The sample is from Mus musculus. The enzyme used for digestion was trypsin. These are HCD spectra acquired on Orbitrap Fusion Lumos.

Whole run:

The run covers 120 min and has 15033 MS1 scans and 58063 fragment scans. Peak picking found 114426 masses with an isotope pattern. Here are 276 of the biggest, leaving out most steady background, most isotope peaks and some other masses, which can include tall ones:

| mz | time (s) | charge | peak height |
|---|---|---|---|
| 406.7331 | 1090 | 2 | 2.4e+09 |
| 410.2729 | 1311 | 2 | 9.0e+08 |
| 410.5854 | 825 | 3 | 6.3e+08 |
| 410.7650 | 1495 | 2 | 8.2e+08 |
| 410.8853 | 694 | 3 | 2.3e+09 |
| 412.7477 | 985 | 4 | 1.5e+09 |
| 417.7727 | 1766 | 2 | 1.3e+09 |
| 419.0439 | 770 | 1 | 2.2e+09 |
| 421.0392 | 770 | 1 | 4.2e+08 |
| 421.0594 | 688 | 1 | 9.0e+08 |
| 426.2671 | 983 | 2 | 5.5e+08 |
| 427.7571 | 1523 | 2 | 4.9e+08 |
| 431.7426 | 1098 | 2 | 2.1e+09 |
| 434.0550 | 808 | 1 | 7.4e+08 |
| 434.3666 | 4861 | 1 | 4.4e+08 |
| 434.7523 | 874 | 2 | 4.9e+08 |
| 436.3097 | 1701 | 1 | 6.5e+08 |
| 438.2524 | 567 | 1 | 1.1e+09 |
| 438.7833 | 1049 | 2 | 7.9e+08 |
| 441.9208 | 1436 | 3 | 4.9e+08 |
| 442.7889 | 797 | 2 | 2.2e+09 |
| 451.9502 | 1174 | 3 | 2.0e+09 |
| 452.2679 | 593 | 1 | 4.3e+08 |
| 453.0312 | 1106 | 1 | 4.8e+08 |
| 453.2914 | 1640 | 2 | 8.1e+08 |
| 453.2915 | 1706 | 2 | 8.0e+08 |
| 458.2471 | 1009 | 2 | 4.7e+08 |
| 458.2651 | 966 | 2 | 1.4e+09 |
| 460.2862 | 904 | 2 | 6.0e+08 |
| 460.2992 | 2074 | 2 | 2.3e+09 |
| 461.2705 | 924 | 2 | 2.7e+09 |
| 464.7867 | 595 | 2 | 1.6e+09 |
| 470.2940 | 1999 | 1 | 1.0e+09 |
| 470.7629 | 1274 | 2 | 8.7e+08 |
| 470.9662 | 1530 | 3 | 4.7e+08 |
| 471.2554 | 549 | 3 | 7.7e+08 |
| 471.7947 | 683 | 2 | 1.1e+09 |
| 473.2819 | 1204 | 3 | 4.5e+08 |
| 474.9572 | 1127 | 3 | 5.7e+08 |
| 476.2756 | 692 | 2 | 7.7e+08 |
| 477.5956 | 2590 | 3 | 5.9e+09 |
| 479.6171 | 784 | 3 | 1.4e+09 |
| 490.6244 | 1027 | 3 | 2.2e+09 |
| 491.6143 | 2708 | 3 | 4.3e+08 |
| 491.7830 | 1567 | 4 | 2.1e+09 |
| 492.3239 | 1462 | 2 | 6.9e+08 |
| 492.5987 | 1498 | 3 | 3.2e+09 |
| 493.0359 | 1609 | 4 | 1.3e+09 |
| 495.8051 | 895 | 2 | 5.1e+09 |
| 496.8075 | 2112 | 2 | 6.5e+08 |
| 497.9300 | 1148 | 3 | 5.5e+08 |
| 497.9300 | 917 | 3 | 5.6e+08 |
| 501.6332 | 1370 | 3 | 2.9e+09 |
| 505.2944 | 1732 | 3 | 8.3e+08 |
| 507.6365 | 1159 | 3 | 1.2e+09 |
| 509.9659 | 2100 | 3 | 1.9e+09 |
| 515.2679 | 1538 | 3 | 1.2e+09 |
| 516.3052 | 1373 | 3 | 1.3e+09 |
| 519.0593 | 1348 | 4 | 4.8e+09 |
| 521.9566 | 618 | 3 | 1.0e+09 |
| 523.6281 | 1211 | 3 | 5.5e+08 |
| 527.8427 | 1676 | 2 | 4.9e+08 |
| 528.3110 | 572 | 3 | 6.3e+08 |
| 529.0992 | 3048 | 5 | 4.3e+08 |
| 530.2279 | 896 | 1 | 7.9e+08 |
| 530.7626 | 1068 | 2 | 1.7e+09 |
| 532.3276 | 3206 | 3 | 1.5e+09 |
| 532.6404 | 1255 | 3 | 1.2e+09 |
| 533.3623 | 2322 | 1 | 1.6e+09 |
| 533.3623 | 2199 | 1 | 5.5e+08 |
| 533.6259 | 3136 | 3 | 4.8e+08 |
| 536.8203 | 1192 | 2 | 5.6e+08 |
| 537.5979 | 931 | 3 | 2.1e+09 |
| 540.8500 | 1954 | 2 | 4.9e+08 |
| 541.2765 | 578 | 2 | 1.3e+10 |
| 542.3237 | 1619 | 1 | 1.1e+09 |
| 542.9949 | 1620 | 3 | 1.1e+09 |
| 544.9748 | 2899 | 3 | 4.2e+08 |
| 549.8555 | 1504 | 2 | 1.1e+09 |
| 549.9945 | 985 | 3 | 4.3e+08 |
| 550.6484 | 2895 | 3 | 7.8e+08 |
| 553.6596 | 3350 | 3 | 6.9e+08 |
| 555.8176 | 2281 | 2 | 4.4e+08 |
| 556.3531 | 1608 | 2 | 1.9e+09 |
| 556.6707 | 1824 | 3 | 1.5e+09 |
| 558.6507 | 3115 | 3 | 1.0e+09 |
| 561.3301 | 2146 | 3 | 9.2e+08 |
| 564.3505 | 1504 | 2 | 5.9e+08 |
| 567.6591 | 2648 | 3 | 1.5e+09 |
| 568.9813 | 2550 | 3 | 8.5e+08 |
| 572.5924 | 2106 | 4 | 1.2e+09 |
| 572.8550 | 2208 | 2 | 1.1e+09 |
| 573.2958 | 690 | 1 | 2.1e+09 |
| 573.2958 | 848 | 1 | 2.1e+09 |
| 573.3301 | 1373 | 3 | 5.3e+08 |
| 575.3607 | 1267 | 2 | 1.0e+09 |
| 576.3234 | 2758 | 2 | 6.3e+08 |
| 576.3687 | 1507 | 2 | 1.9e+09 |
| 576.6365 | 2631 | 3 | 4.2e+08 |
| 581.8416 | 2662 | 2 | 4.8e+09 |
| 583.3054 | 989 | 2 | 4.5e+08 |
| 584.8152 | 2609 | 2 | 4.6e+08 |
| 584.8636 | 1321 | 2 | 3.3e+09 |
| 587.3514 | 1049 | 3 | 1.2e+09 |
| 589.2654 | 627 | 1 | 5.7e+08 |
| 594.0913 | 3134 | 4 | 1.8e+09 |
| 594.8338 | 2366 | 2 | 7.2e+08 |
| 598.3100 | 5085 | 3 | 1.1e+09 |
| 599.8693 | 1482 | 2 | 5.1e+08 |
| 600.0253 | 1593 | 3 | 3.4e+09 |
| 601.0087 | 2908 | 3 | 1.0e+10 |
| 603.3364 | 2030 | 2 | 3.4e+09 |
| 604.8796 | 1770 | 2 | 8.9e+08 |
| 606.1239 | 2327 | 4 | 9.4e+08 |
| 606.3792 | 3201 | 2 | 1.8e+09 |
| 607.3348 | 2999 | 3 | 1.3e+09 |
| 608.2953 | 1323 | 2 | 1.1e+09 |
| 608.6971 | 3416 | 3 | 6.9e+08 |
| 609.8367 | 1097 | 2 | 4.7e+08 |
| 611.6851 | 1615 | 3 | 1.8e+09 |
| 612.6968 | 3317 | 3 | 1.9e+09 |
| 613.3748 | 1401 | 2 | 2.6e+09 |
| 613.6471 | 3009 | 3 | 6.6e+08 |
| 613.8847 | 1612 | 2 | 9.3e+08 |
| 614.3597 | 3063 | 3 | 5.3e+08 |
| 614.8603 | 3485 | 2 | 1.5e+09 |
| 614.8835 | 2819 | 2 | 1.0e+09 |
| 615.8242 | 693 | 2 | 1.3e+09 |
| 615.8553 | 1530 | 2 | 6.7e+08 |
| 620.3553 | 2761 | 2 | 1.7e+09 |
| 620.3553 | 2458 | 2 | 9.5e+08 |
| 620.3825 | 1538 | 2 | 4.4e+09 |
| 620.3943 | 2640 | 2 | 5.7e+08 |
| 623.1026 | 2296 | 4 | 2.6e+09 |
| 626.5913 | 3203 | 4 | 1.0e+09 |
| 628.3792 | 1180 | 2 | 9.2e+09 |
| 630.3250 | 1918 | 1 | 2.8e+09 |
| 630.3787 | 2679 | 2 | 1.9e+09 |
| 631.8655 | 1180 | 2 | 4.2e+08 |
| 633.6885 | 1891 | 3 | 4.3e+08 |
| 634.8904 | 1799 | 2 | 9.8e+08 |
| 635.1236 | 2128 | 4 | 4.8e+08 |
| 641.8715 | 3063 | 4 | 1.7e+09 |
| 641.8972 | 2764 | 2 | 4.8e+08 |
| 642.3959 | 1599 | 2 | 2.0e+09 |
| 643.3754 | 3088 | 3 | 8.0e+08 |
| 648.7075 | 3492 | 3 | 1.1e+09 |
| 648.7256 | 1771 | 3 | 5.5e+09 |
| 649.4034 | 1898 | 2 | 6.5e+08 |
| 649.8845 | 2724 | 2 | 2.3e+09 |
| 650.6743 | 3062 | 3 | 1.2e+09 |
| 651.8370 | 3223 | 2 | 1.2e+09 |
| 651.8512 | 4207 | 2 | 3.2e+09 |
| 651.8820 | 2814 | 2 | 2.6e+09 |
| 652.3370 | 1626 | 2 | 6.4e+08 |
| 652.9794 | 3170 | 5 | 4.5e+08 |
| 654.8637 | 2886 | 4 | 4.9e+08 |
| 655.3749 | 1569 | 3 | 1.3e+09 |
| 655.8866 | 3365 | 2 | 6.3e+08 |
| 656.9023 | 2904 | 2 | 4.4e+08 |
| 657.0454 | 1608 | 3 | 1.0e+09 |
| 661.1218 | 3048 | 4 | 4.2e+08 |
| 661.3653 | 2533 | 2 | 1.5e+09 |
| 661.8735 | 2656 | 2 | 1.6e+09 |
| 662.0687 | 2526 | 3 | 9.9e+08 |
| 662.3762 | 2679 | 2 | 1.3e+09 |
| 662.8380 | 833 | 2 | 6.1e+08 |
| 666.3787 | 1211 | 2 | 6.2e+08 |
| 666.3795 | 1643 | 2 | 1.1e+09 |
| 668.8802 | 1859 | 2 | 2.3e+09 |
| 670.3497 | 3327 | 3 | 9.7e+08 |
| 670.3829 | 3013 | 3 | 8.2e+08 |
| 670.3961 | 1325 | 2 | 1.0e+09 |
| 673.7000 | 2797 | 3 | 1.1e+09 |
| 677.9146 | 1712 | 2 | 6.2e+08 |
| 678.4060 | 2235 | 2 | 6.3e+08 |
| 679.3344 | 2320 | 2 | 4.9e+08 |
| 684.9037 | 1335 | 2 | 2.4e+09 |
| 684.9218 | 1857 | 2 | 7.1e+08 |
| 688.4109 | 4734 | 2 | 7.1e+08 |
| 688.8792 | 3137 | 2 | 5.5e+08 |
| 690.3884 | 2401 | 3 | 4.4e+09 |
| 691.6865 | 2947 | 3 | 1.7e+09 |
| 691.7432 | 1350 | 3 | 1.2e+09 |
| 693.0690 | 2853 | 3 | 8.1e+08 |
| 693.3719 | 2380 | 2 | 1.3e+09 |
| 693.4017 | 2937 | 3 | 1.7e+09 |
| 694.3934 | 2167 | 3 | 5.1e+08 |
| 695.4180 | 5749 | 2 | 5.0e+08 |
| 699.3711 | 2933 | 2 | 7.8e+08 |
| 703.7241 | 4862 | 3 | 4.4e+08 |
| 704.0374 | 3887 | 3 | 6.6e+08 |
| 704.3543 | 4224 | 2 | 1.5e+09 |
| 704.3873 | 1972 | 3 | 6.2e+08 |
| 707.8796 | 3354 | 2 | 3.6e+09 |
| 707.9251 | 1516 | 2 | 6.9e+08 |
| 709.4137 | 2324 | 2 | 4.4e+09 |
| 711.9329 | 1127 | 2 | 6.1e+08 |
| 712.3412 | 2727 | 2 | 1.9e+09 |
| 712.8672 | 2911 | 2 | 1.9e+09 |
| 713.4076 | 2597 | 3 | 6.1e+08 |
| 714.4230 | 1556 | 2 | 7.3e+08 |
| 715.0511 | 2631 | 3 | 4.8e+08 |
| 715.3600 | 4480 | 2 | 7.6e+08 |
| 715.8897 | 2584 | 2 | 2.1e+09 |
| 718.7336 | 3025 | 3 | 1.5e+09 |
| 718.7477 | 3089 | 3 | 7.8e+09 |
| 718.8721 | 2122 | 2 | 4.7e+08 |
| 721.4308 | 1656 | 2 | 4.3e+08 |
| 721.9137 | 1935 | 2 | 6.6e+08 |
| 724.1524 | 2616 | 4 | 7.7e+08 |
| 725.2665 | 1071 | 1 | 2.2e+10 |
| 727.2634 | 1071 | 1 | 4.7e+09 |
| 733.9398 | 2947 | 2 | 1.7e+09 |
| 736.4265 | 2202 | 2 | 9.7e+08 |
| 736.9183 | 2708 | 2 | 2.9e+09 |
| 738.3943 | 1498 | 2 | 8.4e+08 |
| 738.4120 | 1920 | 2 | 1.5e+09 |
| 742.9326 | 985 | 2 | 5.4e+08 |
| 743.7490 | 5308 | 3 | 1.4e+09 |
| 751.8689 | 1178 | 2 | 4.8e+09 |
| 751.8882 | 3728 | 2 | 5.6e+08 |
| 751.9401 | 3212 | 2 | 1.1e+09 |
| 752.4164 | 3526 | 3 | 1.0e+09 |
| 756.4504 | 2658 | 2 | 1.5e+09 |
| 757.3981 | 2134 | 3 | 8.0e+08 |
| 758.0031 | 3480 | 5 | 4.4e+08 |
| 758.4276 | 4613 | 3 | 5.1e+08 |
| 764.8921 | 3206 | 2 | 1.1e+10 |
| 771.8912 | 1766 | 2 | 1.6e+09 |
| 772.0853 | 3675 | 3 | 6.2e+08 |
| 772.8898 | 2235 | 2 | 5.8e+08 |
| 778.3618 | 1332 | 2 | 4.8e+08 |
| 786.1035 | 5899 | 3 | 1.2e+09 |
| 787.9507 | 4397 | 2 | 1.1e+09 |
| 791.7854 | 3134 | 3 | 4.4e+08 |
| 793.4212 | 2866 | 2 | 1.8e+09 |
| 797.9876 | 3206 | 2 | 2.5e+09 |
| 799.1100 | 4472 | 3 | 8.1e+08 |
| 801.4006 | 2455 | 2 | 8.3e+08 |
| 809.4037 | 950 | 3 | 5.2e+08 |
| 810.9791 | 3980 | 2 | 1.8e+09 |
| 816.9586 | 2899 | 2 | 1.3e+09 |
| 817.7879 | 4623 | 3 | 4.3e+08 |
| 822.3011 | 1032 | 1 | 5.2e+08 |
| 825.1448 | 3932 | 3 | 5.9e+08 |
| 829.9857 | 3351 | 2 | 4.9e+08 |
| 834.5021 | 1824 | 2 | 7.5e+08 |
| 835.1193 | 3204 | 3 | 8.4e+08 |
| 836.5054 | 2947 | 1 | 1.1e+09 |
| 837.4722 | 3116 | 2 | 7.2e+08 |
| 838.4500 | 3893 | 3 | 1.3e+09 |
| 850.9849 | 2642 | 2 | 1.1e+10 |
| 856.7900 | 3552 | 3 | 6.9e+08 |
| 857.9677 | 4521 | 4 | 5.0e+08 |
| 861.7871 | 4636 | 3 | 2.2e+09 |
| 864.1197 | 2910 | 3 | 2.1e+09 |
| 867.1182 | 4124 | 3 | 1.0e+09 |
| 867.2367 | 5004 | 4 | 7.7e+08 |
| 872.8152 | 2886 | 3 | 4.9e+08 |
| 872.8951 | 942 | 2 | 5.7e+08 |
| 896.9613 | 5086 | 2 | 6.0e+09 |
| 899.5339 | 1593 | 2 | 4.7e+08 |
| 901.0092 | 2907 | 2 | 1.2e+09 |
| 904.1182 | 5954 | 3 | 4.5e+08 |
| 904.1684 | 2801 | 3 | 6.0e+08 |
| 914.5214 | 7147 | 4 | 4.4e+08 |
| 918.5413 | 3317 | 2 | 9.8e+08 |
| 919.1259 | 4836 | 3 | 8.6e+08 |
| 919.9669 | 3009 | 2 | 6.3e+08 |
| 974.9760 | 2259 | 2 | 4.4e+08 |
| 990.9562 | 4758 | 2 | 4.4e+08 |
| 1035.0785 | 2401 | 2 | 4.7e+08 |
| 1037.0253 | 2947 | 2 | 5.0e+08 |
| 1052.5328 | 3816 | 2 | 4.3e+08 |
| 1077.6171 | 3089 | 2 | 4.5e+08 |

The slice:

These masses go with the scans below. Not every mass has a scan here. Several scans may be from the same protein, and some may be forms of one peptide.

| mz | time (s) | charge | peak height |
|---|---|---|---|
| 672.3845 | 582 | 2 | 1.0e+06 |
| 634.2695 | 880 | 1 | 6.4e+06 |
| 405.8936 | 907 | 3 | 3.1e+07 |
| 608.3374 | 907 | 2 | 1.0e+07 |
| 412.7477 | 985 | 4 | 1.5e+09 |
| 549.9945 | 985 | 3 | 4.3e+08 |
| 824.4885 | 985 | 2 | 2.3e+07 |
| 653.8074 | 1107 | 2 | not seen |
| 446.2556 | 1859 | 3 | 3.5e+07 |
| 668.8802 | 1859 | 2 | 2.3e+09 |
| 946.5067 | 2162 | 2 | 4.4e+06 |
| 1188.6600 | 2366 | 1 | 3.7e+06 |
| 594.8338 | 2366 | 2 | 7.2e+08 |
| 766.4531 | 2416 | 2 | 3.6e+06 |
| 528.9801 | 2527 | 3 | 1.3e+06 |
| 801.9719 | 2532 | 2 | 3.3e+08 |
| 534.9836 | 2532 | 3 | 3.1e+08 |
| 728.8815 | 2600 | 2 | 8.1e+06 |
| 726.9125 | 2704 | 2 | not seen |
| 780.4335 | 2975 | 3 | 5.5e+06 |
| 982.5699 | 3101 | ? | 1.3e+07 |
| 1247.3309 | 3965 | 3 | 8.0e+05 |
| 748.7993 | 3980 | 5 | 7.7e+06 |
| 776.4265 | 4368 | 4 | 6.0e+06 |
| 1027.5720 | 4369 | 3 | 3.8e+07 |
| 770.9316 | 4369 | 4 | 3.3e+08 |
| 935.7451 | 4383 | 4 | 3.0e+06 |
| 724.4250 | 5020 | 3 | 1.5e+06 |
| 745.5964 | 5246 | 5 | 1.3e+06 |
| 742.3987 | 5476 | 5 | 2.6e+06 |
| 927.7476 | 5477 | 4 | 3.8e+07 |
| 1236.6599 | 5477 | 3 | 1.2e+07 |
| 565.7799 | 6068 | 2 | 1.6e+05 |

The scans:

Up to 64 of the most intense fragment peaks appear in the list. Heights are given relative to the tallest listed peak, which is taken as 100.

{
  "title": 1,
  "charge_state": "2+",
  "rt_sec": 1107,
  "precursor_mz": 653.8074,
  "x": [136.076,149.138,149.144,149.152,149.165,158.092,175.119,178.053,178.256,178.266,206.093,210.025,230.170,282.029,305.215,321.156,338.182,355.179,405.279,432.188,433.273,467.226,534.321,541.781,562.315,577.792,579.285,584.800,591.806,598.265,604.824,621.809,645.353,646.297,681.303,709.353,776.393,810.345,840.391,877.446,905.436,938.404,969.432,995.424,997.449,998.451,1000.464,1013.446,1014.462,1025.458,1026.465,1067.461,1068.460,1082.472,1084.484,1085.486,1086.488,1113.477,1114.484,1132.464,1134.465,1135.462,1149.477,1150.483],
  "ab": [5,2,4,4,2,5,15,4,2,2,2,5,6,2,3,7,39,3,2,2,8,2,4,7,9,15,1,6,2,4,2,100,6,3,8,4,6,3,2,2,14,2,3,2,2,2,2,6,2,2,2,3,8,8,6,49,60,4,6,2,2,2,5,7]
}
Sequence: [TMTpro]-QEM[Oxidation]MEYR
Estimated confidence: high
Peak identities: {"621.81": "precursor-64^2", "338.18": "y2", "175.12": "y1", "905.44": "b5-64", "562.32": "b2", "681.30": "y5-64", "433.27": "b1", "321.16": "y2-17", "776.39": "b4-64", "645.35": "b3-64", "1114.48": "b6-18", "158.09": "y1-17", "136.08": "Y immonium", "709.35": "b3", "534.32": "a2", "598.27": "y4", "810.35": "y6-64", "969.43": "b5", "305.22": "intact tag", "405.28": "a1", "467.23": "y3", "840.39": "b4"}

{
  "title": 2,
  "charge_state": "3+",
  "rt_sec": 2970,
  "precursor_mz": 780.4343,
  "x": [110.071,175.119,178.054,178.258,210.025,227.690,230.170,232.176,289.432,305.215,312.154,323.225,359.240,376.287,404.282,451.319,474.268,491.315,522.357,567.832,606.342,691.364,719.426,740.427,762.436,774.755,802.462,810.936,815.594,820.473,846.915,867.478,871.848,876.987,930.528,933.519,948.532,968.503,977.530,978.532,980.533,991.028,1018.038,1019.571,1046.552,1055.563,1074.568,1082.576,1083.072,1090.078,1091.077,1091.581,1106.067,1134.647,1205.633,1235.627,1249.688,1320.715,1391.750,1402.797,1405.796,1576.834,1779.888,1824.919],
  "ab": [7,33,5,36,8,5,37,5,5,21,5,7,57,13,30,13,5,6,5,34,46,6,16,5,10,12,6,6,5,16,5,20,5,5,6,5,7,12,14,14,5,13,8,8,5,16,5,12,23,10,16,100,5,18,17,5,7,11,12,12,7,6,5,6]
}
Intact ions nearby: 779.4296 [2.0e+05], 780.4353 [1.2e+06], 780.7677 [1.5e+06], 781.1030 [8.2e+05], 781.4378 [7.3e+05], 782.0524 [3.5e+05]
Sequence: [TMTpro]-VSDLTQAAN[Deamidated]K[TMTpro]NNDALR
Estimated confidence: high
Peak identities: {"359.24": "y3", "606.34": "b3", "567.83": "y7^2", "175.12": "y1", "404.28": "b1", "305.22": "intact tag", "867.48": "y13^2", "1134.65": "y7", "1205.63": "b9", "820.47": "b5", "719.43": "b4", "991.03": "b13^2", "376.29": "a1", "1391.75": "y10", "968.50": "y15^2", "774.76": "precursor-17^3", "1320.72": "y9", "1019.57": "b7", "1018.04": "b14-17^2", "948.53": "b6", "1249.69": "y8", "491.32": "b2", "802.46": "b5-18", "930.53": "b6-18", "810.94": "y12^2", "1074.57": "b15-17^2", "933.52": "b12^2", "474.27": "y4"}

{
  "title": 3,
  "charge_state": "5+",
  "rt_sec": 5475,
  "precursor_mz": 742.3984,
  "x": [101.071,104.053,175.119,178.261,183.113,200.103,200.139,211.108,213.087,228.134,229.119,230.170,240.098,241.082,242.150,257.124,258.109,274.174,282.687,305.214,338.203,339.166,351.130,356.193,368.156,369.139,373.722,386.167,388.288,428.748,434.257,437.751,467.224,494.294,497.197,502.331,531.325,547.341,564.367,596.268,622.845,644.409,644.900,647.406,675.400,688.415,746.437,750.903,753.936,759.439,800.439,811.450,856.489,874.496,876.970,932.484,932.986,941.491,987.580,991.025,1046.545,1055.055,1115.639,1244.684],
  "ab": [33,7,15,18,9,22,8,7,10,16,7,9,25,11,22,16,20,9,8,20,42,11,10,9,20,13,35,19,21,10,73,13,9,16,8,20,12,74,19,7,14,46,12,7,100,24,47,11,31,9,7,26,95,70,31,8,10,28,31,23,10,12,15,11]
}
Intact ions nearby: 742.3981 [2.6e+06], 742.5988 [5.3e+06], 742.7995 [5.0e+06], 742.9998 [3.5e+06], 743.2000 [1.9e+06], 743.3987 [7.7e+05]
Sequence: [TMTpro]-ELQAQLQEQQVQVEMDMSK[TMTpro]PDLTAALR
Estimated confidence: high
Peak identities: {"675.40": "b3", "856.49": "y8", "547.34": "b2", "434.26": "b1", "874.50": "b5", "746.44": "b4", "644.41": "y6", "101.07": "Q immonium", "987.58": "b6", "876.97": "y13^2", "753.94": "y11^2", "941.49": "y14^2", "811.45": "y12^2", "240.10": "int. QE-18", "688.42": "y10^2", "991.03": "y15^2", "242.15": "int. LQ", "200.10": "int. QA", "368.16": "int. QEQ-18", "305.21": "intact tag", "258.11": "int. QE", "386.17": "int. QEQ", "228.13": "int. QV", "257.12": "int. QQ", "1115.64": "b7", "175.12": "y1", "531.33": "y5", "1055.06": "y16^2", "644.90": "y9^2", "1244.68": "b8", "1046.55": "y16-17^2", "932.99": "y14-17^2", "428.75": "y8^2", "213.09": "int. PD", "759.44": "y7", "356.19": "int. QQV", "200.14": "int. QV-28", "932.48": "y14-18^2", "647.41": "a3", "229.12": "int. VE", "211.11": "int. VE-18", "104.05": "M immonium"}

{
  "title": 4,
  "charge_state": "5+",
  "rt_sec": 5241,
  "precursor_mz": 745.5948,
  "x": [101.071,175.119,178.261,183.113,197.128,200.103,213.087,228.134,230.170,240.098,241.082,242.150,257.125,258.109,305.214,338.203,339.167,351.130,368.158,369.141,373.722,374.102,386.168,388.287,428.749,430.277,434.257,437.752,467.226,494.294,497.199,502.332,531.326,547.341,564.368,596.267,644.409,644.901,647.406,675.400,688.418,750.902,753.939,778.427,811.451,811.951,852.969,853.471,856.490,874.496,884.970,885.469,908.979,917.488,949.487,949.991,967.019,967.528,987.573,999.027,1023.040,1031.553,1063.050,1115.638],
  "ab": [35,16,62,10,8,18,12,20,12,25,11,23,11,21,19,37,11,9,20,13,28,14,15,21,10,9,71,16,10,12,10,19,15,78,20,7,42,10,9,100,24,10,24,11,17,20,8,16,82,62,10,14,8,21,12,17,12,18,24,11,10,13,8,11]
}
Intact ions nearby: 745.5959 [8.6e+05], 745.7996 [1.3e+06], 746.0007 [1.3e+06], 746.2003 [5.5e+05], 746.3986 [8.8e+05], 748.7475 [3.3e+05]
Relative to scan 3, this peptide measures about 15.98 Da heavier. Shared peaks include that scan's y5, y6, y8, y8^2, y9^2, y10^2, y11^2 and y12^2. Shifted by that mass, divided by the ion's charge: scan 3's y13^2 to 884.97, y14^2 to 949.49, y15^2 to 999.03, y16^2 to 1063.05.
Sequence: [TMTpro]-ELQAQLQEQQVQVEM[Oxidation]DMSK[TMTpro]PDLTAALR
Estimated confidence: high
Peak identities: {"675.40": "b3", "856.49": "y8", "547.34": "b2", "434.26": "b1", "874.50": "b5", "644.41": "y6", "101.07": "Q immonium", "240.10": "int. QE-18", "688.42": "y10^2", "753.94": "y11^2", "987.57": "b6", "242.15": "int. LQ", "258.11": "int. QE", "917.49": "y14-64^2", "811.95": "y12^2+i", "228.13": "int. QV", "368.16": "int. QEQ-18", "305.21": "intact tag", "200.10": "int. QA", "967.53": "y15-64^2+i", "811.45": "y12^2", "949.99": "y14^2+i", "853.47": "y13-64^2+i", "175.12": "y1", "386.17": "int. QEQ", "531.33": "y5", "885.47": "y13^2+i", "967.02": "y15-64^2", "213.09": "int. PD", "949.49": "y14^2", "999.03": "y15^2", "257.13": "int. QQ", "1115.64": "b7", "644.90": "y9^2", "884.97": "y13^2", "428.75": "y8^2", "430.28": "y4", "647.41": "a3", "1063.05": "y16^2", "852.97": "y13-64^2"}

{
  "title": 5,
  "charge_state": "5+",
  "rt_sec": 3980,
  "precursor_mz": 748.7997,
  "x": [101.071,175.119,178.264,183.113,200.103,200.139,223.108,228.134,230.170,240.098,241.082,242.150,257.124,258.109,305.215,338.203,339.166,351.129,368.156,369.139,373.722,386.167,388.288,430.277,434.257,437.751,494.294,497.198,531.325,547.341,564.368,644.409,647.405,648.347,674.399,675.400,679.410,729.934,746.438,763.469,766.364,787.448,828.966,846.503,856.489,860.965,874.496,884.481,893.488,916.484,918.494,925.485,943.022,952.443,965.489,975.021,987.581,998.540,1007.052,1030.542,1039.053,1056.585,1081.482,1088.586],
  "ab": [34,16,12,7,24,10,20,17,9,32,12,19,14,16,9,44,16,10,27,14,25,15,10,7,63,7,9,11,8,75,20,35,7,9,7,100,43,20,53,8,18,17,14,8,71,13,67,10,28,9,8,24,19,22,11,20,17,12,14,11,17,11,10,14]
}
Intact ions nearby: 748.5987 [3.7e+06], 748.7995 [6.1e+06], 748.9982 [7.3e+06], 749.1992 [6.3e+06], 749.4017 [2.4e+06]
Compared with scan 4, this peptide measures about 16.02 Da heavier. Shared peaks include that scan's b3, b5, b6, y1, y4, y5, y6 and y8.
Sequence: [TMTpro]-ELQAQLQEQQVQVEM[Oxidation]DM[Oxidation]SK[TMTpro]PDLTAALR
Estimated confidence: fairly high
Peak identities: {"675.40": "b3", "547.34": "b2", "856.49": "y8", "874.50": "b5", "434.26": "b1", "746.44": "b4", "679.41": "y10-18^2", "644.41": "y6", "101.07": "Q immonium", "240.10": "int. QE-18", "368.16": "int. QEQ-18", "200.10": "int. QA", "242.15": "int. LQ", "987.58": "b6", "228.13": "int. QV", "175.12": "y1", "258.11": "int. QE", "386.17": "int. QEQ", "257.12": "int. QQ", "200.14": "int. QV-28", "305.22": "intact tag", "846.50": "a5", "531.33": "y5", "647.41": "a3", "430.28": "y4"}

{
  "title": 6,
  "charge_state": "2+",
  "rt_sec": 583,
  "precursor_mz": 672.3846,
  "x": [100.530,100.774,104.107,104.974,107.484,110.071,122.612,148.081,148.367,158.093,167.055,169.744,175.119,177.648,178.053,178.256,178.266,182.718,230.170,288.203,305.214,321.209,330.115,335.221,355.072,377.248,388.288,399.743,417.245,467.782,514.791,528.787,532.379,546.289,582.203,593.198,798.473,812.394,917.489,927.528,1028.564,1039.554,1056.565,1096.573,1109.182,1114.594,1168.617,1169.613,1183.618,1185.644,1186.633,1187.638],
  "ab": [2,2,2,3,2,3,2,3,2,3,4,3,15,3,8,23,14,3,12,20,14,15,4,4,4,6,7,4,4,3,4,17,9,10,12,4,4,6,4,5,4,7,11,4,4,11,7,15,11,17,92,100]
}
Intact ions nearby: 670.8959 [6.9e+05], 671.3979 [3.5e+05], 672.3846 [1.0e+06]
Sequence: [TMTpro]-KVHEEEIR
Estimated confidence: low
Could also be: K[TMTpro]VHEEEIR (very low)
Peak identities for the first candidate: {"288.20": "y2", "528.79": "b6^2", "175.12": "y1", "305.21": "intact tag", "1056.57": "b6", "546.29": "y4", "532.38": "b2", "812.39": "y6", "927.53": "b5", "417.25": "y3", "399.74": "b4^2", "798.47": "b4", "1028.56": "a6", "158.09": "y1-17", "110.07": "H immonium"}

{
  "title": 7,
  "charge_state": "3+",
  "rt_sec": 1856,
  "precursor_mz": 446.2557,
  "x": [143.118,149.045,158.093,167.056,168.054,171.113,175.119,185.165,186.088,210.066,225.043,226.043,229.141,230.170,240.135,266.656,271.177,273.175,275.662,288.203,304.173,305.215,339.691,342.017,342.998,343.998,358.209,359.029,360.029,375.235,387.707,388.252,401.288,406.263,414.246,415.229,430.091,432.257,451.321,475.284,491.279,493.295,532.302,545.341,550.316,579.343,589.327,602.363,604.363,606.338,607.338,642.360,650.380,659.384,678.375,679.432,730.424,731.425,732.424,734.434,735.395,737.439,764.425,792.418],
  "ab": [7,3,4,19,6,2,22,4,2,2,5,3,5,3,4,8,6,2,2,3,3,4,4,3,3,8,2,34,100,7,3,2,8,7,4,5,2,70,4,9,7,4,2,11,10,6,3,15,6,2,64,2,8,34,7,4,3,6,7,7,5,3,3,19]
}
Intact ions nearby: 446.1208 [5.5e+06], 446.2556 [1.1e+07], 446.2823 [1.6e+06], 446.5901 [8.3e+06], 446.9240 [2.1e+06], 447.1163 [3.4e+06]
Sequence: [TMTpro]-TSGGAGGLGSLR
Estimated confidence: high
Peak identities: {"432.26": "y4", "607.34": "b4", "659.38": "y7", "175.12": "y1", "792.42": "b7", "602.36": "y6", "545.34": "y5", "550.32": "b3", "475.28": "b2-18", "650.38": "a5", "678.38": "b5", "406.26": "b1", "143.12": "int. GL-28", "375.24": "y3", "271.18": "y2-17", "579.34": "a4", "735.40": "b6", "415.23": "y4-17", "158.09": "y1-17", "493.30": "b2", "414.25": "y4-18", "305.22": "intact tag", "589.33": "b4-18", "764.43": "a7", "730.42": "y8", "288.20": "y2", "171.11": "int. GL", "273.18": "y5^2", "532.30": "b3-18", "186.09": "int. GGA", "358.21": "y3-17", "642.36": "y7-17"}

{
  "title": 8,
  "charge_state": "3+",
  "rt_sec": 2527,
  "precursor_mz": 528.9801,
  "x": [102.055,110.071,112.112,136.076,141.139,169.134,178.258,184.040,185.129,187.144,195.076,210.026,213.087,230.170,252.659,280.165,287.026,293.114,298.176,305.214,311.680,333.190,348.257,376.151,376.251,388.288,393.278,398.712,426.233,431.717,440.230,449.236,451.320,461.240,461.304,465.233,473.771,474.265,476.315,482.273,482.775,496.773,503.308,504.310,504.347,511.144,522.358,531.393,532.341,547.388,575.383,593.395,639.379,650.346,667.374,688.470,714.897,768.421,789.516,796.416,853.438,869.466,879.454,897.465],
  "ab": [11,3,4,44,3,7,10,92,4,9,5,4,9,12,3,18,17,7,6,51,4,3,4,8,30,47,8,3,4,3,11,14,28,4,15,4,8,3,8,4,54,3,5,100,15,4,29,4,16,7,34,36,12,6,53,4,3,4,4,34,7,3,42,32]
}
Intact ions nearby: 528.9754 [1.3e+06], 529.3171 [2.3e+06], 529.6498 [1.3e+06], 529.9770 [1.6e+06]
Sequence: unassigned

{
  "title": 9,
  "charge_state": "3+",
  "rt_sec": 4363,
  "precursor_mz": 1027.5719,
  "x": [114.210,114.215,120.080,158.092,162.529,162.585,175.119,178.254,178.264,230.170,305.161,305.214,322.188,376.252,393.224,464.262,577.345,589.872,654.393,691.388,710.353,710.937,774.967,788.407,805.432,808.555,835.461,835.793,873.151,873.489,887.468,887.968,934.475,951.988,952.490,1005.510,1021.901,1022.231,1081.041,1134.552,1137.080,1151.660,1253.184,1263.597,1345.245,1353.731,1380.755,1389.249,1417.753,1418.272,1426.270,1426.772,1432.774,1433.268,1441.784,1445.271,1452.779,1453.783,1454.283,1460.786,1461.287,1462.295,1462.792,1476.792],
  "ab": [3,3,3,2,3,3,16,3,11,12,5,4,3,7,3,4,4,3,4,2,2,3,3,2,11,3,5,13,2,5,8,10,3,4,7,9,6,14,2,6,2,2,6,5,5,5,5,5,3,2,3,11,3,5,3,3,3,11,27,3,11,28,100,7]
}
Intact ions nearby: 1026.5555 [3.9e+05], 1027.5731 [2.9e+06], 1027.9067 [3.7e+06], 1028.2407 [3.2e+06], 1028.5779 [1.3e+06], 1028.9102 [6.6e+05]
Sequence: [TMTpro]-AK[TMTpro]LQEEIQLREEAENNLAAFR
Estimated confidence: high
Peak identities: {"175.12": "y1", "1022.23": "precursor-17^3+i", "805.43": "y7", "887.97": "y15^2+i", "1005.51": "y9", "887.47": "y15^2", "376.25": "b1", "952.49": "y16^2+i", "1021.90": "precursor-17^3", "1134.55": "y10", "305.16": "y2-17", "1263.60": "y11", "654.39": "b6^2", "305.21": "intact tag", "951.99": "y16^2", "577.35": "y5", "464.26": "y4", "774.97": "b8^2", "322.19": "y2", "934.48": "y8", "120.08": "F immonium", "589.87": "b5^2", "393.22": "y3", "710.94": "b7^2", "808.56": "b2", "158.09": "y1-17", "710.35": "y12^2", "788.41": "y7-17", "1137.08": "y19^2", "691.39": "y6"}

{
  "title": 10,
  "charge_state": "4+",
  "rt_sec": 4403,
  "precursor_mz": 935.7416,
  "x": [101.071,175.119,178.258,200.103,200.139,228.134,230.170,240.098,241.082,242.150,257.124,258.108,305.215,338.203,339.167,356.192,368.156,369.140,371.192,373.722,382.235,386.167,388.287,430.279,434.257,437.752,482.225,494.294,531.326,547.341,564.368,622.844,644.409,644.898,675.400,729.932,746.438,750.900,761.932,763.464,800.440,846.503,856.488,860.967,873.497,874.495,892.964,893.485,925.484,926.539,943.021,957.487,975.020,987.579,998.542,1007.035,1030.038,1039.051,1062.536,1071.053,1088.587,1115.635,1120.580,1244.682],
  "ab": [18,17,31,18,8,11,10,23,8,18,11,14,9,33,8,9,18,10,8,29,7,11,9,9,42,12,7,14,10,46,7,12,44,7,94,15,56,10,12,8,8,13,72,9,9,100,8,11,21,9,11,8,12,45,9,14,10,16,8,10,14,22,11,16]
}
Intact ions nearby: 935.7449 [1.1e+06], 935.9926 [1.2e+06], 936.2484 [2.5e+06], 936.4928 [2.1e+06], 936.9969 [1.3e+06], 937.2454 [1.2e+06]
Same neutral mass as scan 5, at another charge, but 7 min later. Recurring here: that scan's b4, b5, b6, y1, y4, y5, y6 and y8.
Sequence: [TMTpro]-ELQAQLQEQQVQVEM[Oxidation]DM[Oxidation]SK[TMTpro]PDLTAALR
Estimated confidence: high
Peak identities: {"874.50": "b5", "675.40": "b3", "856.49": "y8", "746.44": "b4", "547.34": "b2", "987.58": "b6", "644.41": "y6", "434.26": "b1", "240.10": "int. QE-18", "1115.64": "b7", "925.48": "y14-64^2", "200.10": "int. QA", "101.07": "Q immonium", "242.15": "int. LQ", "368.16": "int. QEQ-18", "175.12": "y1", "1039.05": "y16-64^2", "1244.68": "b8", "729.93": "y11-64^2", "258.11": "int. QE", "1088.59": "y17-64^2", "846.50": "a5", "761.93": "y11^2", "257.12": "int. QQ", "228.13": "int. QV", "386.17": "int. QEQ", "1120.58": "y17^2", "531.33": "y5", "1071.05": "y16^2", "430.28": "y4", "860.97": "y13-64^2", "356.19": "int. QQV", "305.22": "intact tag", "371.19": "int. LQE", "957.49": "y14^2", "1062.54": "y16-17^2", "892.96": "y13^2", "200.14": "int. QV-28", "644.90": "y9^2"}

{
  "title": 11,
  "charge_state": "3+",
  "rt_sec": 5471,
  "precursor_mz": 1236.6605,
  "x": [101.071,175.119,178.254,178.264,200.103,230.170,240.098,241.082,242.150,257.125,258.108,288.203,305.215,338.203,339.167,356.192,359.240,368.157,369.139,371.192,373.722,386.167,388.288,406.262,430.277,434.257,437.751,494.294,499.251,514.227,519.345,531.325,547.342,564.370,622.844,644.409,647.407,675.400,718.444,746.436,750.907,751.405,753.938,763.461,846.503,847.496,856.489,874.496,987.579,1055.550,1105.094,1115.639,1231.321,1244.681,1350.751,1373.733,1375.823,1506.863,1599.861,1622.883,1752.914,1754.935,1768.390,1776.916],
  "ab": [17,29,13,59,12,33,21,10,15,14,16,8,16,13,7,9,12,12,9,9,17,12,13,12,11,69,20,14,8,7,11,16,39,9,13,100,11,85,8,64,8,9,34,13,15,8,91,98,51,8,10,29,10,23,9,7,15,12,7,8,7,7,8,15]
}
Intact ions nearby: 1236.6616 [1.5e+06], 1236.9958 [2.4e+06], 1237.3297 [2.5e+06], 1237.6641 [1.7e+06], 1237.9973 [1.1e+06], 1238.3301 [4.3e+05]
Same neutral mass as scan 3, at another charge and at about the same time. The peaks in common include scan 3's b6, b7, b8, y1, y5, y6, y8 and y11^2.
Sequence: [TMTpro]-ELQAQLQEQQVQVEMDMSK[TMTpro]PDLTAALR
Estimated confidence: high
Peak identities: {"644.41": "y6", "874.50": "b5", "856.49": "y8", "675.40": "b3", "434.26": "b1", "746.44": "b4", "987.58": "b6", "547.34": "b2", "753.94": "y11^2", "1115.64": "b7", "175.12": "y1", "1244.68": "b8", "240.10": "int. QE-18", "101.07": "Q immonium", "305.22": "intact tag", "531.33": "y5", "258.11": "int. QE", "242.15": "int. LQ", "1375.82": "y10", "846.50": "a5", "257.13": "int. QQ", "406.26": "a1", "200.10": "int. QA", "1506.86": "y11", "386.17": "int. QEQ", "359.24": "y3", "368.16": "int. QEQ-18", "430.28": "y4", "647.41": "a3", "519.35": "a2", "371.19": "int. LQE", "356.19": "int. QQV", "718.44": "a4", "288.20": "y2", "499.25": "int. QLQE", "1599.86": "b11", "514.23": "int. QEQQ"}

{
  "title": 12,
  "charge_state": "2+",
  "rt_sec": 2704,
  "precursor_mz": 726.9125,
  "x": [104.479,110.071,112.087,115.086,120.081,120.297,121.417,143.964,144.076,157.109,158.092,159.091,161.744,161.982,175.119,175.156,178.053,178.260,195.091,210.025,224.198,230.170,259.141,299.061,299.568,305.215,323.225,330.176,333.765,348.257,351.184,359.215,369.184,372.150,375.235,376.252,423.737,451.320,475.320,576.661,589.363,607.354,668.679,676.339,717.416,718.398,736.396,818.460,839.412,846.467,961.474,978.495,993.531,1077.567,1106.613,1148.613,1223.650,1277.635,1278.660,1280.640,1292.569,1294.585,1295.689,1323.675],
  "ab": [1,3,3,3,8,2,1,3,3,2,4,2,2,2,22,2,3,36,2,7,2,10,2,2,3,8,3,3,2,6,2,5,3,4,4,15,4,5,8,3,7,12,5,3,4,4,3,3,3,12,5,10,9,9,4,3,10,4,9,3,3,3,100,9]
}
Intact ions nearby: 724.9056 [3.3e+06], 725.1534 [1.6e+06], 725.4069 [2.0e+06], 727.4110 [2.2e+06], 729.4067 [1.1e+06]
Sequence: [TMTpro]-AVNQEFLATR
Estimated confidence: high
Peak identities: {"175.12": "y1", "376.25": "b1", "607.35": "y5", "846.47": "b5", "978.50": "y8", "1077.57": "y9", "993.53": "b6", "305.22": "intact tag", "120.08": "F immonium", "475.32": "b2", "589.36": "b3", "348.26": "a1", "961.47": "y8-17", "1106.61": "b7", "717.42": "b4", "158.09": "y1-17", "372.15": "int. NQE", "718.40": "precursor-17^2", "736.40": "y6", "330.18": "y3-17", "112.09": "R-17 immonium", "259.14": "y2-17", "157.11": "y1-18"}

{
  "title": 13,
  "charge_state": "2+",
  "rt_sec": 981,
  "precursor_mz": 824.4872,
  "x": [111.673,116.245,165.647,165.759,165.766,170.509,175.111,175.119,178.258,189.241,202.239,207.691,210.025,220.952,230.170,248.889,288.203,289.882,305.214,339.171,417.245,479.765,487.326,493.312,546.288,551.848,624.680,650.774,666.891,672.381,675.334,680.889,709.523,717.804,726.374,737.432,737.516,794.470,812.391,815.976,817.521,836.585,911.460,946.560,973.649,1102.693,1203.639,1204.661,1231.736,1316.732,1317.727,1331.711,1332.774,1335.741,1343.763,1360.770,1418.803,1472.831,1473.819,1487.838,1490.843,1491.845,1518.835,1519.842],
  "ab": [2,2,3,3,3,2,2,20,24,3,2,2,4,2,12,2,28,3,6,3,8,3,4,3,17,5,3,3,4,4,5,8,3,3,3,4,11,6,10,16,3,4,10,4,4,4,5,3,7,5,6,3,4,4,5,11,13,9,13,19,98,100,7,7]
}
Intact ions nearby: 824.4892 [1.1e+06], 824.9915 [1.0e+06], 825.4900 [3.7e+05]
Sequence: [TMTpro]-K[TMTpro]VHEEEIR
Estimated confidence: high
Peak identities: {"288.20": "y2", "175.12": "y1", "546.29": "y4", "815.98": "precursor-17^2", "737.52": "b1", "1360.77": "b6", "911.46": "y7", "812.39": "y6", "680.89": "b6^2", "417.25": "y3", "1231.74": "b5", "305.21": "intact tag", "551.85": "b4^2", "675.33": "y5", "737.43": "b7^2", "1102.69": "b4", "836.59": "b2", "1332.77": "a6", "973.65": "b3", "672.38": "b6-17^2", "709.52": "a1"}

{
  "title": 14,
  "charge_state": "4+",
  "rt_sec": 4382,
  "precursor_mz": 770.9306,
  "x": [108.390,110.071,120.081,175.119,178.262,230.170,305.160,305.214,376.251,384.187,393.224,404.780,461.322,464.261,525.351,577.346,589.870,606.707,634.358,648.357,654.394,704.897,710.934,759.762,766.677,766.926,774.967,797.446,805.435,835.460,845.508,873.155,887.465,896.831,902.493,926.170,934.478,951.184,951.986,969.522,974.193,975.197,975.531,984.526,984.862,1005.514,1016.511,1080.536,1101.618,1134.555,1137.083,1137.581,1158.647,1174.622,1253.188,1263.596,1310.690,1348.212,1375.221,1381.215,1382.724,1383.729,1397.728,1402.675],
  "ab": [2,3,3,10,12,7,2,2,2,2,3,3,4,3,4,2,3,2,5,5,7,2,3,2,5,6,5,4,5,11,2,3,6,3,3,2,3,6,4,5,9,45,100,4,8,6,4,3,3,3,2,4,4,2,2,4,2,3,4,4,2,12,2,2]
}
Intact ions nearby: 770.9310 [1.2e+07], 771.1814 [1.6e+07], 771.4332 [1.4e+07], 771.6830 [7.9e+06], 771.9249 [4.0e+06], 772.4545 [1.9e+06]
Same neutral mass as scan 9, at another charge and at about the same time. Shared peaks include that scan's y7, y8, y9, y10, y11, y15^2, y16^2 and y19^2.
Sequence: [TMTpro]-AK[TMTpro]LQEEIQLREEAENNLAAFR
Estimated confidence: high
Peak identities: {"835.46": "b16^3", "175.12": "y1", "654.39": "b6^2", "887.47": "y15^2", "1005.51": "y9", "766.93": "precursor-17^4+i", "766.68": "precursor-17^4", "805.44": "y7", "774.97": "b8^2", "1137.58": "y19^2+i", "525.35": "b4^2", "951.99": "y16^2", "1263.60": "y11", "797.45": "b15^3", "461.32": "b3^2", "1016.51": "y17^2", "1134.56": "y10", "464.26": "y4", "934.48": "y8", "589.87": "b5^2", "710.93": "b7^2", "902.49": "y20^3", "873.16": "b17^3", "404.78": "b2^2", "896.83": "b18^3", "120.08": "F immonium", "393.22": "y3", "1080.54": "y18^2", "577.35": "y5", "1137.08": "y19^2", "376.25": "b1", "305.16": "y2-17", "305.21": "intact tag", "606.71": "b10^3", "1402.68": "y12-17"}

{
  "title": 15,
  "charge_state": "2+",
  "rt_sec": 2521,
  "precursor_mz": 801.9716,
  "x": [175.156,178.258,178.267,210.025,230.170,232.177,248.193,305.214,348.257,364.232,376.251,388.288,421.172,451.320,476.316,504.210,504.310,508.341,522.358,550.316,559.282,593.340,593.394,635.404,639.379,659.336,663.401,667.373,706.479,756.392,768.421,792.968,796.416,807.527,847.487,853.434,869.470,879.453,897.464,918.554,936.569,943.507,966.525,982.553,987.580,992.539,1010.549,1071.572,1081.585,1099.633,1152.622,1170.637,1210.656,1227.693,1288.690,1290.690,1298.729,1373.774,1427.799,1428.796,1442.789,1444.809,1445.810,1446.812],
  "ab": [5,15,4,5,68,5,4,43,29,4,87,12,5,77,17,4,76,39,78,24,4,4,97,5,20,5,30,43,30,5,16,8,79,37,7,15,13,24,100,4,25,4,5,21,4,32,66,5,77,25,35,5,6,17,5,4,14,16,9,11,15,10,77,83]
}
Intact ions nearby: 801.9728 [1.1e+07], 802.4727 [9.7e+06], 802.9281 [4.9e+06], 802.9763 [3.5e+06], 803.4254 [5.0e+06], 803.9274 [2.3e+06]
Sequence: [TMTpro]-AQYETIAAK[TMTpro]
Estimated confidence: high
Peak identities: {"897.46": "b5", "593.39": "y3", "376.25": "b1", "796.42": "b4", "522.36": "y2", "1081.59": "b7", "451.32": "y1", "504.31": "b2", "1010.55": "b6", "305.21": "intact tag", "667.37": "b3", "807.53": "y5", "1152.62": "b8", "992.54": "b6-18", "706.48": "y4", "348.26": "a1", "1099.63": "y7", "936.57": "y6", "879.45": "b5-18", "550.32": "y7^2", "982.55": "a6", "639.38": "a3", "1227.69": "y8", "476.32": "a2", "768.42": "a4", "869.47": "a5", "792.97": "precursor-18^2", "1210.66": "y8-17", "421.17": "int. QYE", "918.55": "y6-18"}

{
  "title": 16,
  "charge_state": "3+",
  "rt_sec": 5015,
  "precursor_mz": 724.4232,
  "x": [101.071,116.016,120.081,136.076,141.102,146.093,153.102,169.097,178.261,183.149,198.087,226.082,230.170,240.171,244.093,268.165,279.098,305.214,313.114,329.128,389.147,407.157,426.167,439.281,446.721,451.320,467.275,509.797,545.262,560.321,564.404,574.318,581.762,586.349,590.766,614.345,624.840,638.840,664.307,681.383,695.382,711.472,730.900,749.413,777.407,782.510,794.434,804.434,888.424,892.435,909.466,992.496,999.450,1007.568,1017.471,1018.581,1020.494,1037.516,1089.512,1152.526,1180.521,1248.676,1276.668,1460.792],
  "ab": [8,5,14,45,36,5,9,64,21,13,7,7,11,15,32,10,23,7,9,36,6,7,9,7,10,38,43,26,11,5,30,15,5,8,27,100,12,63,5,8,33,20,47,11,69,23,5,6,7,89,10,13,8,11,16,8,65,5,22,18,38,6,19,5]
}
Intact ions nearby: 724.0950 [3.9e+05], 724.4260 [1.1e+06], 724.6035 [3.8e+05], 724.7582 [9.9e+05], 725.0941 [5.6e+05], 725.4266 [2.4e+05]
Sequence: [TMTpro]-RIESLN[Deamidated]EEIAFLK[TMTpro]
Estimated confidence: fairly high
Peak identities: {"638.84": "b8^2", "730.90": "b10^2", "451.32": "y1", "695.38": "b9^2", "564.40": "y2", "509.80": "b6^2", "782.51": "y4", "711.47": "y3", "1276.67": "b8", "574.32": "b7^2", "120.08": "F immonium", "1018.58": "b6", "305.21": "intact tag", "1248.68": "a8", "804.43": "b11^2", "1460.79": "b10"}

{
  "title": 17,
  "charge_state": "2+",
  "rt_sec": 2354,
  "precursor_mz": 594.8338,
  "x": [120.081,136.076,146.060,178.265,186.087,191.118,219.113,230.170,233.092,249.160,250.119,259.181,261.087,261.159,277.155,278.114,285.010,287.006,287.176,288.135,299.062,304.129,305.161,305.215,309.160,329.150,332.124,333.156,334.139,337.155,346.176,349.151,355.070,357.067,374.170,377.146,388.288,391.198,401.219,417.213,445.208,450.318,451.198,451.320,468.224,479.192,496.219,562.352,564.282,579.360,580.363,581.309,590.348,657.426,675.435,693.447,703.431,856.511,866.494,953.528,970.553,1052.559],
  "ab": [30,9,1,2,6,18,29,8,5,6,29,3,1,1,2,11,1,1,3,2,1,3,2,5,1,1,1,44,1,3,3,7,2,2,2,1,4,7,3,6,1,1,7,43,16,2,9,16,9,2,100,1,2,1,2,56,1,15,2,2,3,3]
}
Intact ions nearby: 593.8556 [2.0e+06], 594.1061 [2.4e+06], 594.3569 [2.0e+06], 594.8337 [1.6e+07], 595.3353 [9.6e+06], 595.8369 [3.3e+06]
Sequence: FANYIEK[TMTpro]
Estimated confidence: high
Peak identities: {"580.36": "y2", "693.45": "y3", "333.16": "b3", "451.32": "y1", "120.08": "F immonium", "219.11": "b2", "250.12": "int. NY-28", "191.12": "a2", "562.35": "y2-18", "468.22": "a4", "856.51": "y4", "278.11": "int. NY", "496.22": "b4", "136.08": "Y immonium", "349.15": "int. ANY", "391.20": "int. NYI", "186.09": "int. AN", "249.16": "int. YI-28", "305.22": "intact tag", "970.55": "y5", "277.16": "int. YI", "479.19": "b4-17", "305.16": "a3", "953.53": "y5-17", "675.44": "y3-18"}

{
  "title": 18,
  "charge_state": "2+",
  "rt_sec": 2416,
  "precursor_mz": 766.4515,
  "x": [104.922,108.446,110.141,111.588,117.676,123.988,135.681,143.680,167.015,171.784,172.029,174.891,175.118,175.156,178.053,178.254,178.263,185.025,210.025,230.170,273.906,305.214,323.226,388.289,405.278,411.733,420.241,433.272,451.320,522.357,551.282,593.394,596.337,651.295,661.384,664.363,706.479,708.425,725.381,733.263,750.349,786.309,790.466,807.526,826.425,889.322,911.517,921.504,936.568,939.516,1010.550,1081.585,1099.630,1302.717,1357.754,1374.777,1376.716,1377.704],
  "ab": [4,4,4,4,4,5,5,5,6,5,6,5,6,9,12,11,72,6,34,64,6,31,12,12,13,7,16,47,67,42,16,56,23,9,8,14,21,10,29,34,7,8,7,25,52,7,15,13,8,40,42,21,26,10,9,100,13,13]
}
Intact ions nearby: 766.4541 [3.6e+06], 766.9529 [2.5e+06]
Against scan 15, the neutral mass is about 71.04 Da lighter. The peaks in common include that scan's y1, y2, y3, y4, y5, y6 and y7. Shifted by that mass: scan 15's b2 to 433.27 (b1 here), b3 to 596.34 (b2 here), b4 to 725.38 (b3 here), b5 to 826.43 (b4 here), b6 to 939.52 (b5 here).
Sequence: [TMTpro]-QYETIAAK[TMTpro]
Estimated confidence: high
Peak identities: {"451.32": "y1", "593.39": "y3", "826.43": "b4", "433.27": "b1", "1010.55": "b6", "522.36": "y2", "939.52": "b5", "305.21": "intact tag", "725.38": "b3", "1099.63": "y7", "807.53": "y5", "596.34": "b2", "706.48": "y4", "1081.59": "b7", "911.52": "a5", "405.28": "a1", "921.50": "b5-18", "936.57": "y6"}

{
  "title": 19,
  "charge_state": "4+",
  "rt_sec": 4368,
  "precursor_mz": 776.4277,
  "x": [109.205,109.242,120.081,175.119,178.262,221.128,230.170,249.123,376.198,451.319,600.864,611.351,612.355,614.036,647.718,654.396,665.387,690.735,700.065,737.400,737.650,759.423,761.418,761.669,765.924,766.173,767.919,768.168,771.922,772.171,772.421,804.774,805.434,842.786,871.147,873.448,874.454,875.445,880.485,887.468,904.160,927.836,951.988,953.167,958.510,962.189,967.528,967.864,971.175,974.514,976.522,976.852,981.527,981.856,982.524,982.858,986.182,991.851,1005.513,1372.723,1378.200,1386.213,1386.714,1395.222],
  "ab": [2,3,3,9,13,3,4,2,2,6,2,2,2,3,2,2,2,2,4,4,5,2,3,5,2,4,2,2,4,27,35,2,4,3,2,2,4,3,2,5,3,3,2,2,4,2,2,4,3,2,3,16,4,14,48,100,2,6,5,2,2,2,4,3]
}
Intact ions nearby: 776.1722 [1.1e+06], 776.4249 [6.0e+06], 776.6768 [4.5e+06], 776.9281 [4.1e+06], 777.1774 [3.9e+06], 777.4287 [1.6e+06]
Compared with scan 9, this peptide measures about 21.99 Da heavier. Recurring here: that scan's y1, y7, y9, y15^2 and y16^2. Moved by the same mass, divided by the ion's charge: that scan's b5^2 to 600.86, b6^2 to 665.39.
Sequence: [TMTpro]-AK[TMTpro]LQEEIQLREEAENNLAAFR with a sodium ion in place of a proton (+21.982 Da); the site is not settled
Estimated confidence: medium
Peak identities: {"772.42": "precursor-17^4+i", "772.17": "precursor-17^4", "175.12": "y1", "1005.51": "y9", "887.47": "y15^2", "771.92": "precursor-18^4", "700.07": "b12^3", "805.43": "y7", "927.84": "b19^3", "842.79": "b16^3", "904.16": "b18^3", "614.04": "b10^3", "120.08": "F immonium", "804.77": "b15^3", "880.49": "b17^3", "665.39": "b6^2", "600.86": "b5^2", "376.20": "y3-17", "951.99": "y16^2"}

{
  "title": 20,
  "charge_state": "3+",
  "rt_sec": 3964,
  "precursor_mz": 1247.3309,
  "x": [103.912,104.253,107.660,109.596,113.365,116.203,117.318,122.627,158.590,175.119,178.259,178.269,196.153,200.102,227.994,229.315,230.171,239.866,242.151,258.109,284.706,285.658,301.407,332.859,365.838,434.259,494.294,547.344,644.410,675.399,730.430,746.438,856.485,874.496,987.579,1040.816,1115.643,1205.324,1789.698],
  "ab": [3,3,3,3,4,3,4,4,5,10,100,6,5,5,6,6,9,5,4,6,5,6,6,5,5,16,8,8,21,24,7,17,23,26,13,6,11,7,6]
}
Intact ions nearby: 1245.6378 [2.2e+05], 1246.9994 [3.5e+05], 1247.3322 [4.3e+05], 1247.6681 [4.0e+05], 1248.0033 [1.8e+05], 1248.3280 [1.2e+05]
Same neutral mass as scan 5, in a different charge state and at about the same time. Recurring here: scan 5's b2, b3, b4, b5, b6, y1, y6 and y8.
Sequence: [TMTpro]-ELQAQLQEQQVQVEM[Oxidation]DM[Oxidation]SK[TMTpro]PDLTAALR
Estimated confidence: fairly high
Peak identities: {"874.50": "b5", "675.40": "b3", "856.49": "y8", "644.41": "y6", "746.44": "b4", "434.26": "b1", "987.58": "b6", "1115.64": "b7", "175.12": "y1", "547.34": "b2", "258.11": "int. QE", "200.10": "int. QA", "242.15": "int. LQ"}

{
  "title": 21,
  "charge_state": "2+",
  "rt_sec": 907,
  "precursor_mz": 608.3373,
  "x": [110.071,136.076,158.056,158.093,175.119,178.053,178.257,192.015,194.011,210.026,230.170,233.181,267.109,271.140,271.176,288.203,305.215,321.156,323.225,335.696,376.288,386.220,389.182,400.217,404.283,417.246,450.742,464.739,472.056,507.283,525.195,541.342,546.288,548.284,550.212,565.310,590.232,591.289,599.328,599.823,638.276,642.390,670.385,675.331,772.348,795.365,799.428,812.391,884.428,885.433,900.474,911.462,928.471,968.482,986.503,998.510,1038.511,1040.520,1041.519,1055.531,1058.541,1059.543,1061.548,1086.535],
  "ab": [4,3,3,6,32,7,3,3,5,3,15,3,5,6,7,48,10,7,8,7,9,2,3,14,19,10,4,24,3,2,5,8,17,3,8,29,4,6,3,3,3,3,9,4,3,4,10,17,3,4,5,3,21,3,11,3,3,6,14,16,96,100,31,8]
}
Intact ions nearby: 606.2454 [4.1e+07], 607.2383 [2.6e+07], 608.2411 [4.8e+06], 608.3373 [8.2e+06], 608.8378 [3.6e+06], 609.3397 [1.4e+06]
Relative to scan 13, the neutral mass is about 432.30 Da lighter. Recurring here: that scan's y1, y2, y3, y4, y5 and y6. Shifted by that mass: that scan's b2 to 404.28 (b1 here), b3 to 541.34 (b2 here), b4 to 670.39 (b3 here), b5 to 799.43 (b4 here), b6 to 928.47 (b5 here).
Sequence: [TMTpro]-VHEEEIR
Estimated confidence: high
Peak identities: {"288.20": "y2", "175.12": "y1", "464.74": "b5^2", "928.47": "b5", "404.28": "b1", "812.39": "y6", "546.29": "y4", "400.22": "b4^2", "799.43": "b4", "305.22": "intact tag", "417.25": "y3", "670.39": "b3", "376.29": "a1", "541.34": "b2", "271.18": "y2-17", "158.09": "y1-17", "525.20": "int. HEEE", "900.47": "a5", "110.07": "H immonium", "675.33": "y5", "795.37": "y6-17", "599.82": "precursor-17^2", "642.39": "a3", "599.33": "precursor-18^2"}

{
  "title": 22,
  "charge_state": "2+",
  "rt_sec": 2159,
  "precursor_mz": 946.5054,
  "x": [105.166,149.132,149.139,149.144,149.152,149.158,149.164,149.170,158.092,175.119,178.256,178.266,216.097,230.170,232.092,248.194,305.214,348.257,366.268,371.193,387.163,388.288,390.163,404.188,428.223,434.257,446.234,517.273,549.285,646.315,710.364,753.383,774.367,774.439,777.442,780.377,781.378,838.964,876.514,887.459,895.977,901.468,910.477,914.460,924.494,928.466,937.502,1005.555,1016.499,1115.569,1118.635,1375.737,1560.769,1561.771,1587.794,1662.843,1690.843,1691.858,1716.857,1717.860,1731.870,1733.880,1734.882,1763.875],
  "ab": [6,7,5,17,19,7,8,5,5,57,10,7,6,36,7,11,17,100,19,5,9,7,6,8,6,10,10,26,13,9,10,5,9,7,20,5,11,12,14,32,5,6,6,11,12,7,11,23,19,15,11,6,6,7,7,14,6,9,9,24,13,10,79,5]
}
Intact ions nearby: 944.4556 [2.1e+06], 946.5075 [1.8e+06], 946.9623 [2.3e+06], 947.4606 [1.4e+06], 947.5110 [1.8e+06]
Sequence: TNEK[TMTpro]VELQELNDR
Estimated confidence: high
Peak identities: {"175.12": "y1", "887.46": "y7", "517.27": "y4", "1005.56": "b6", "777.44": "b4", "1016.50": "y8", "305.21": "intact tag", "1115.57": "y9", "876.51": "b5", "549.29": "y9-18^2", "838.96": "y11^2", "1118.64": "b7", "937.50": "precursor-18^2", "774.37": "y6", "387.16": "y3-17", "646.32": "y5", "404.19": "y3", "774.44": "y10^2", "1375.74": "b9", "216.10": "b2", "895.98": "y12^2", "158.09": "y1-17", "371.19": "int. ELQ"}

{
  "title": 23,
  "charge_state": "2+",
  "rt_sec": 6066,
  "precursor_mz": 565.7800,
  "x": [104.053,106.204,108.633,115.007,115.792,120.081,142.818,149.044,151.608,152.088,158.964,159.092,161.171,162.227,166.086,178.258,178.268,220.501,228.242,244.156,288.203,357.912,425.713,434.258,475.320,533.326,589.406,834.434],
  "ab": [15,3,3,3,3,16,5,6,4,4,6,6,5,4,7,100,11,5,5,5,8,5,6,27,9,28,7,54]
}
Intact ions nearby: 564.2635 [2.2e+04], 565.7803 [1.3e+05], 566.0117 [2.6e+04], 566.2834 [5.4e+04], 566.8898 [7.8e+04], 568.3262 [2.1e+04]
Sequence: unknown

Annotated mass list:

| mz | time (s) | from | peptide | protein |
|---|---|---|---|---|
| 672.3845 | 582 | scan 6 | [TMTpro]-KVHEEEIR (uncertain) | Des, if the peptide is right |
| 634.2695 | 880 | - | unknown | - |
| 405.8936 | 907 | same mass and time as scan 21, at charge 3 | [TMTpro]-VHEEEIR | Des |
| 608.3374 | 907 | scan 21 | [TMTpro]-VHEEEIR | Des |
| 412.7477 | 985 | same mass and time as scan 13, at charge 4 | [TMTpro]-K[TMTpro]VHEEEIR | Des |
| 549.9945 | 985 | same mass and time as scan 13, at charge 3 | [TMTpro]-K[TMTpro]VHEEEIR | Des |
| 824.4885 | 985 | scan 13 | [TMTpro]-K[TMTpro]VHEEEIR | Des |
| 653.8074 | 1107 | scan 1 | [TMTpro]-QEM[Oxidation]MEYR | Des |
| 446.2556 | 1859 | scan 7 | [TMTpro]-TSGGAGGLGSLR | Des |
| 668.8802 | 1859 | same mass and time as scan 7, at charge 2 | [TMTpro]-TSGGAGGLGSLR | Des |
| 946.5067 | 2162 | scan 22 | TNEK[TMTpro]VELQELNDR | Des (or a close relative) |
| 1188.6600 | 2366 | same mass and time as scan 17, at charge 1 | FANYIEK[TMTpro] | Des |
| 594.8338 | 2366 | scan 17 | FANYIEK[TMTpro] | Des |
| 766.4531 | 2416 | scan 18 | [TMTpro]-QYETIAAK[TMTpro] | Des |
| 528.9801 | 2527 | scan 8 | unknown | - |
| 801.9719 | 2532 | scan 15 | [TMTpro]-AQYETIAAK[TMTpro] | Des |
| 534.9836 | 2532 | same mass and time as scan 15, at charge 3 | [TMTpro]-AQYETIAAK[TMTpro] | Des |
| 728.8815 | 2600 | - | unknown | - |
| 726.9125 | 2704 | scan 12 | [TMTpro]-AVNQEFLATR | Des |
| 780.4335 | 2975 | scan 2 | [TMTpro]-VSDLTQAAN[Deamidated]K[TMTpro]NNDALR | Des |
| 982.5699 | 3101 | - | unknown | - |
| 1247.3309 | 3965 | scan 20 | [TMTpro]-ELQAQLQEQQVQVEM[Oxidation]DM[Oxidation]SK[TMTpro]PDLTAALR | Des |
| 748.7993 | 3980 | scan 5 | [TMTpro]-ELQAQLQEQQVQVEM[Oxidation]DM[Oxidation]SK[TMTpro]PDLTAALR | Des |
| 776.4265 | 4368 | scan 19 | [TMTpro]-AK[TMTpro]LQEEIQLREEAENNLAAFR with a sodium ion in place of a proton (+21.982 Da); the site is not settled (uncertain) | Des, if the peptide is right |
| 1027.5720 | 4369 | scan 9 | [TMTpro]-AK[TMTpro]LQEEIQLREEAENNLAAFR | Des |
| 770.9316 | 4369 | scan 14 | [TMTpro]-AK[TMTpro]LQEEIQLREEAENNLAAFR | Des |
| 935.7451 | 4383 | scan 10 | [TMTpro]-ELQAQLQEQQVQVEM[Oxidation]DM[Oxidation]SK[TMTpro]PDLTAALR | Des |
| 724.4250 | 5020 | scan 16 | [TMTpro]-RIESLN[Deamidated]EEIAFLK[TMTpro] | Des |
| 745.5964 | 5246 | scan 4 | [TMTpro]-ELQAQLQEQQVQVEM[Oxidation]DMSK[TMTpro]PDLTAALR | Des |
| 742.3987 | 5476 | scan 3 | [TMTpro]-ELQAQLQEQQVQVEMDMSK[TMTpro]PDLTAALR | Des |
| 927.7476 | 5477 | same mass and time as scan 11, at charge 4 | [TMTpro]-ELQAQLQEQQVQVEMDMSK[TMTpro]PDLTAALR | Des |
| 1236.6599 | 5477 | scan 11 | [TMTpro]-ELQAQLQEQQVQVEMDMSK[TMTpro]PDLTAALR | Des |
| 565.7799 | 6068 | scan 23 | unknown | - |

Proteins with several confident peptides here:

- Scans 1, 2, 3, 4, 5, 7, 9, 10, 11, 12, 13, 14, 15, 16, 17, 18, 20, 21 and 22: 13 peptides of Desmin (Des, P31001). These scans cover residues 59-70, 95-124, 191-211, 227-274, 278-286, 299-314 and 318-324 of its 469 residues. 1 of the peptides could also come from a close relative. Scans 6 and 19 may belong here too.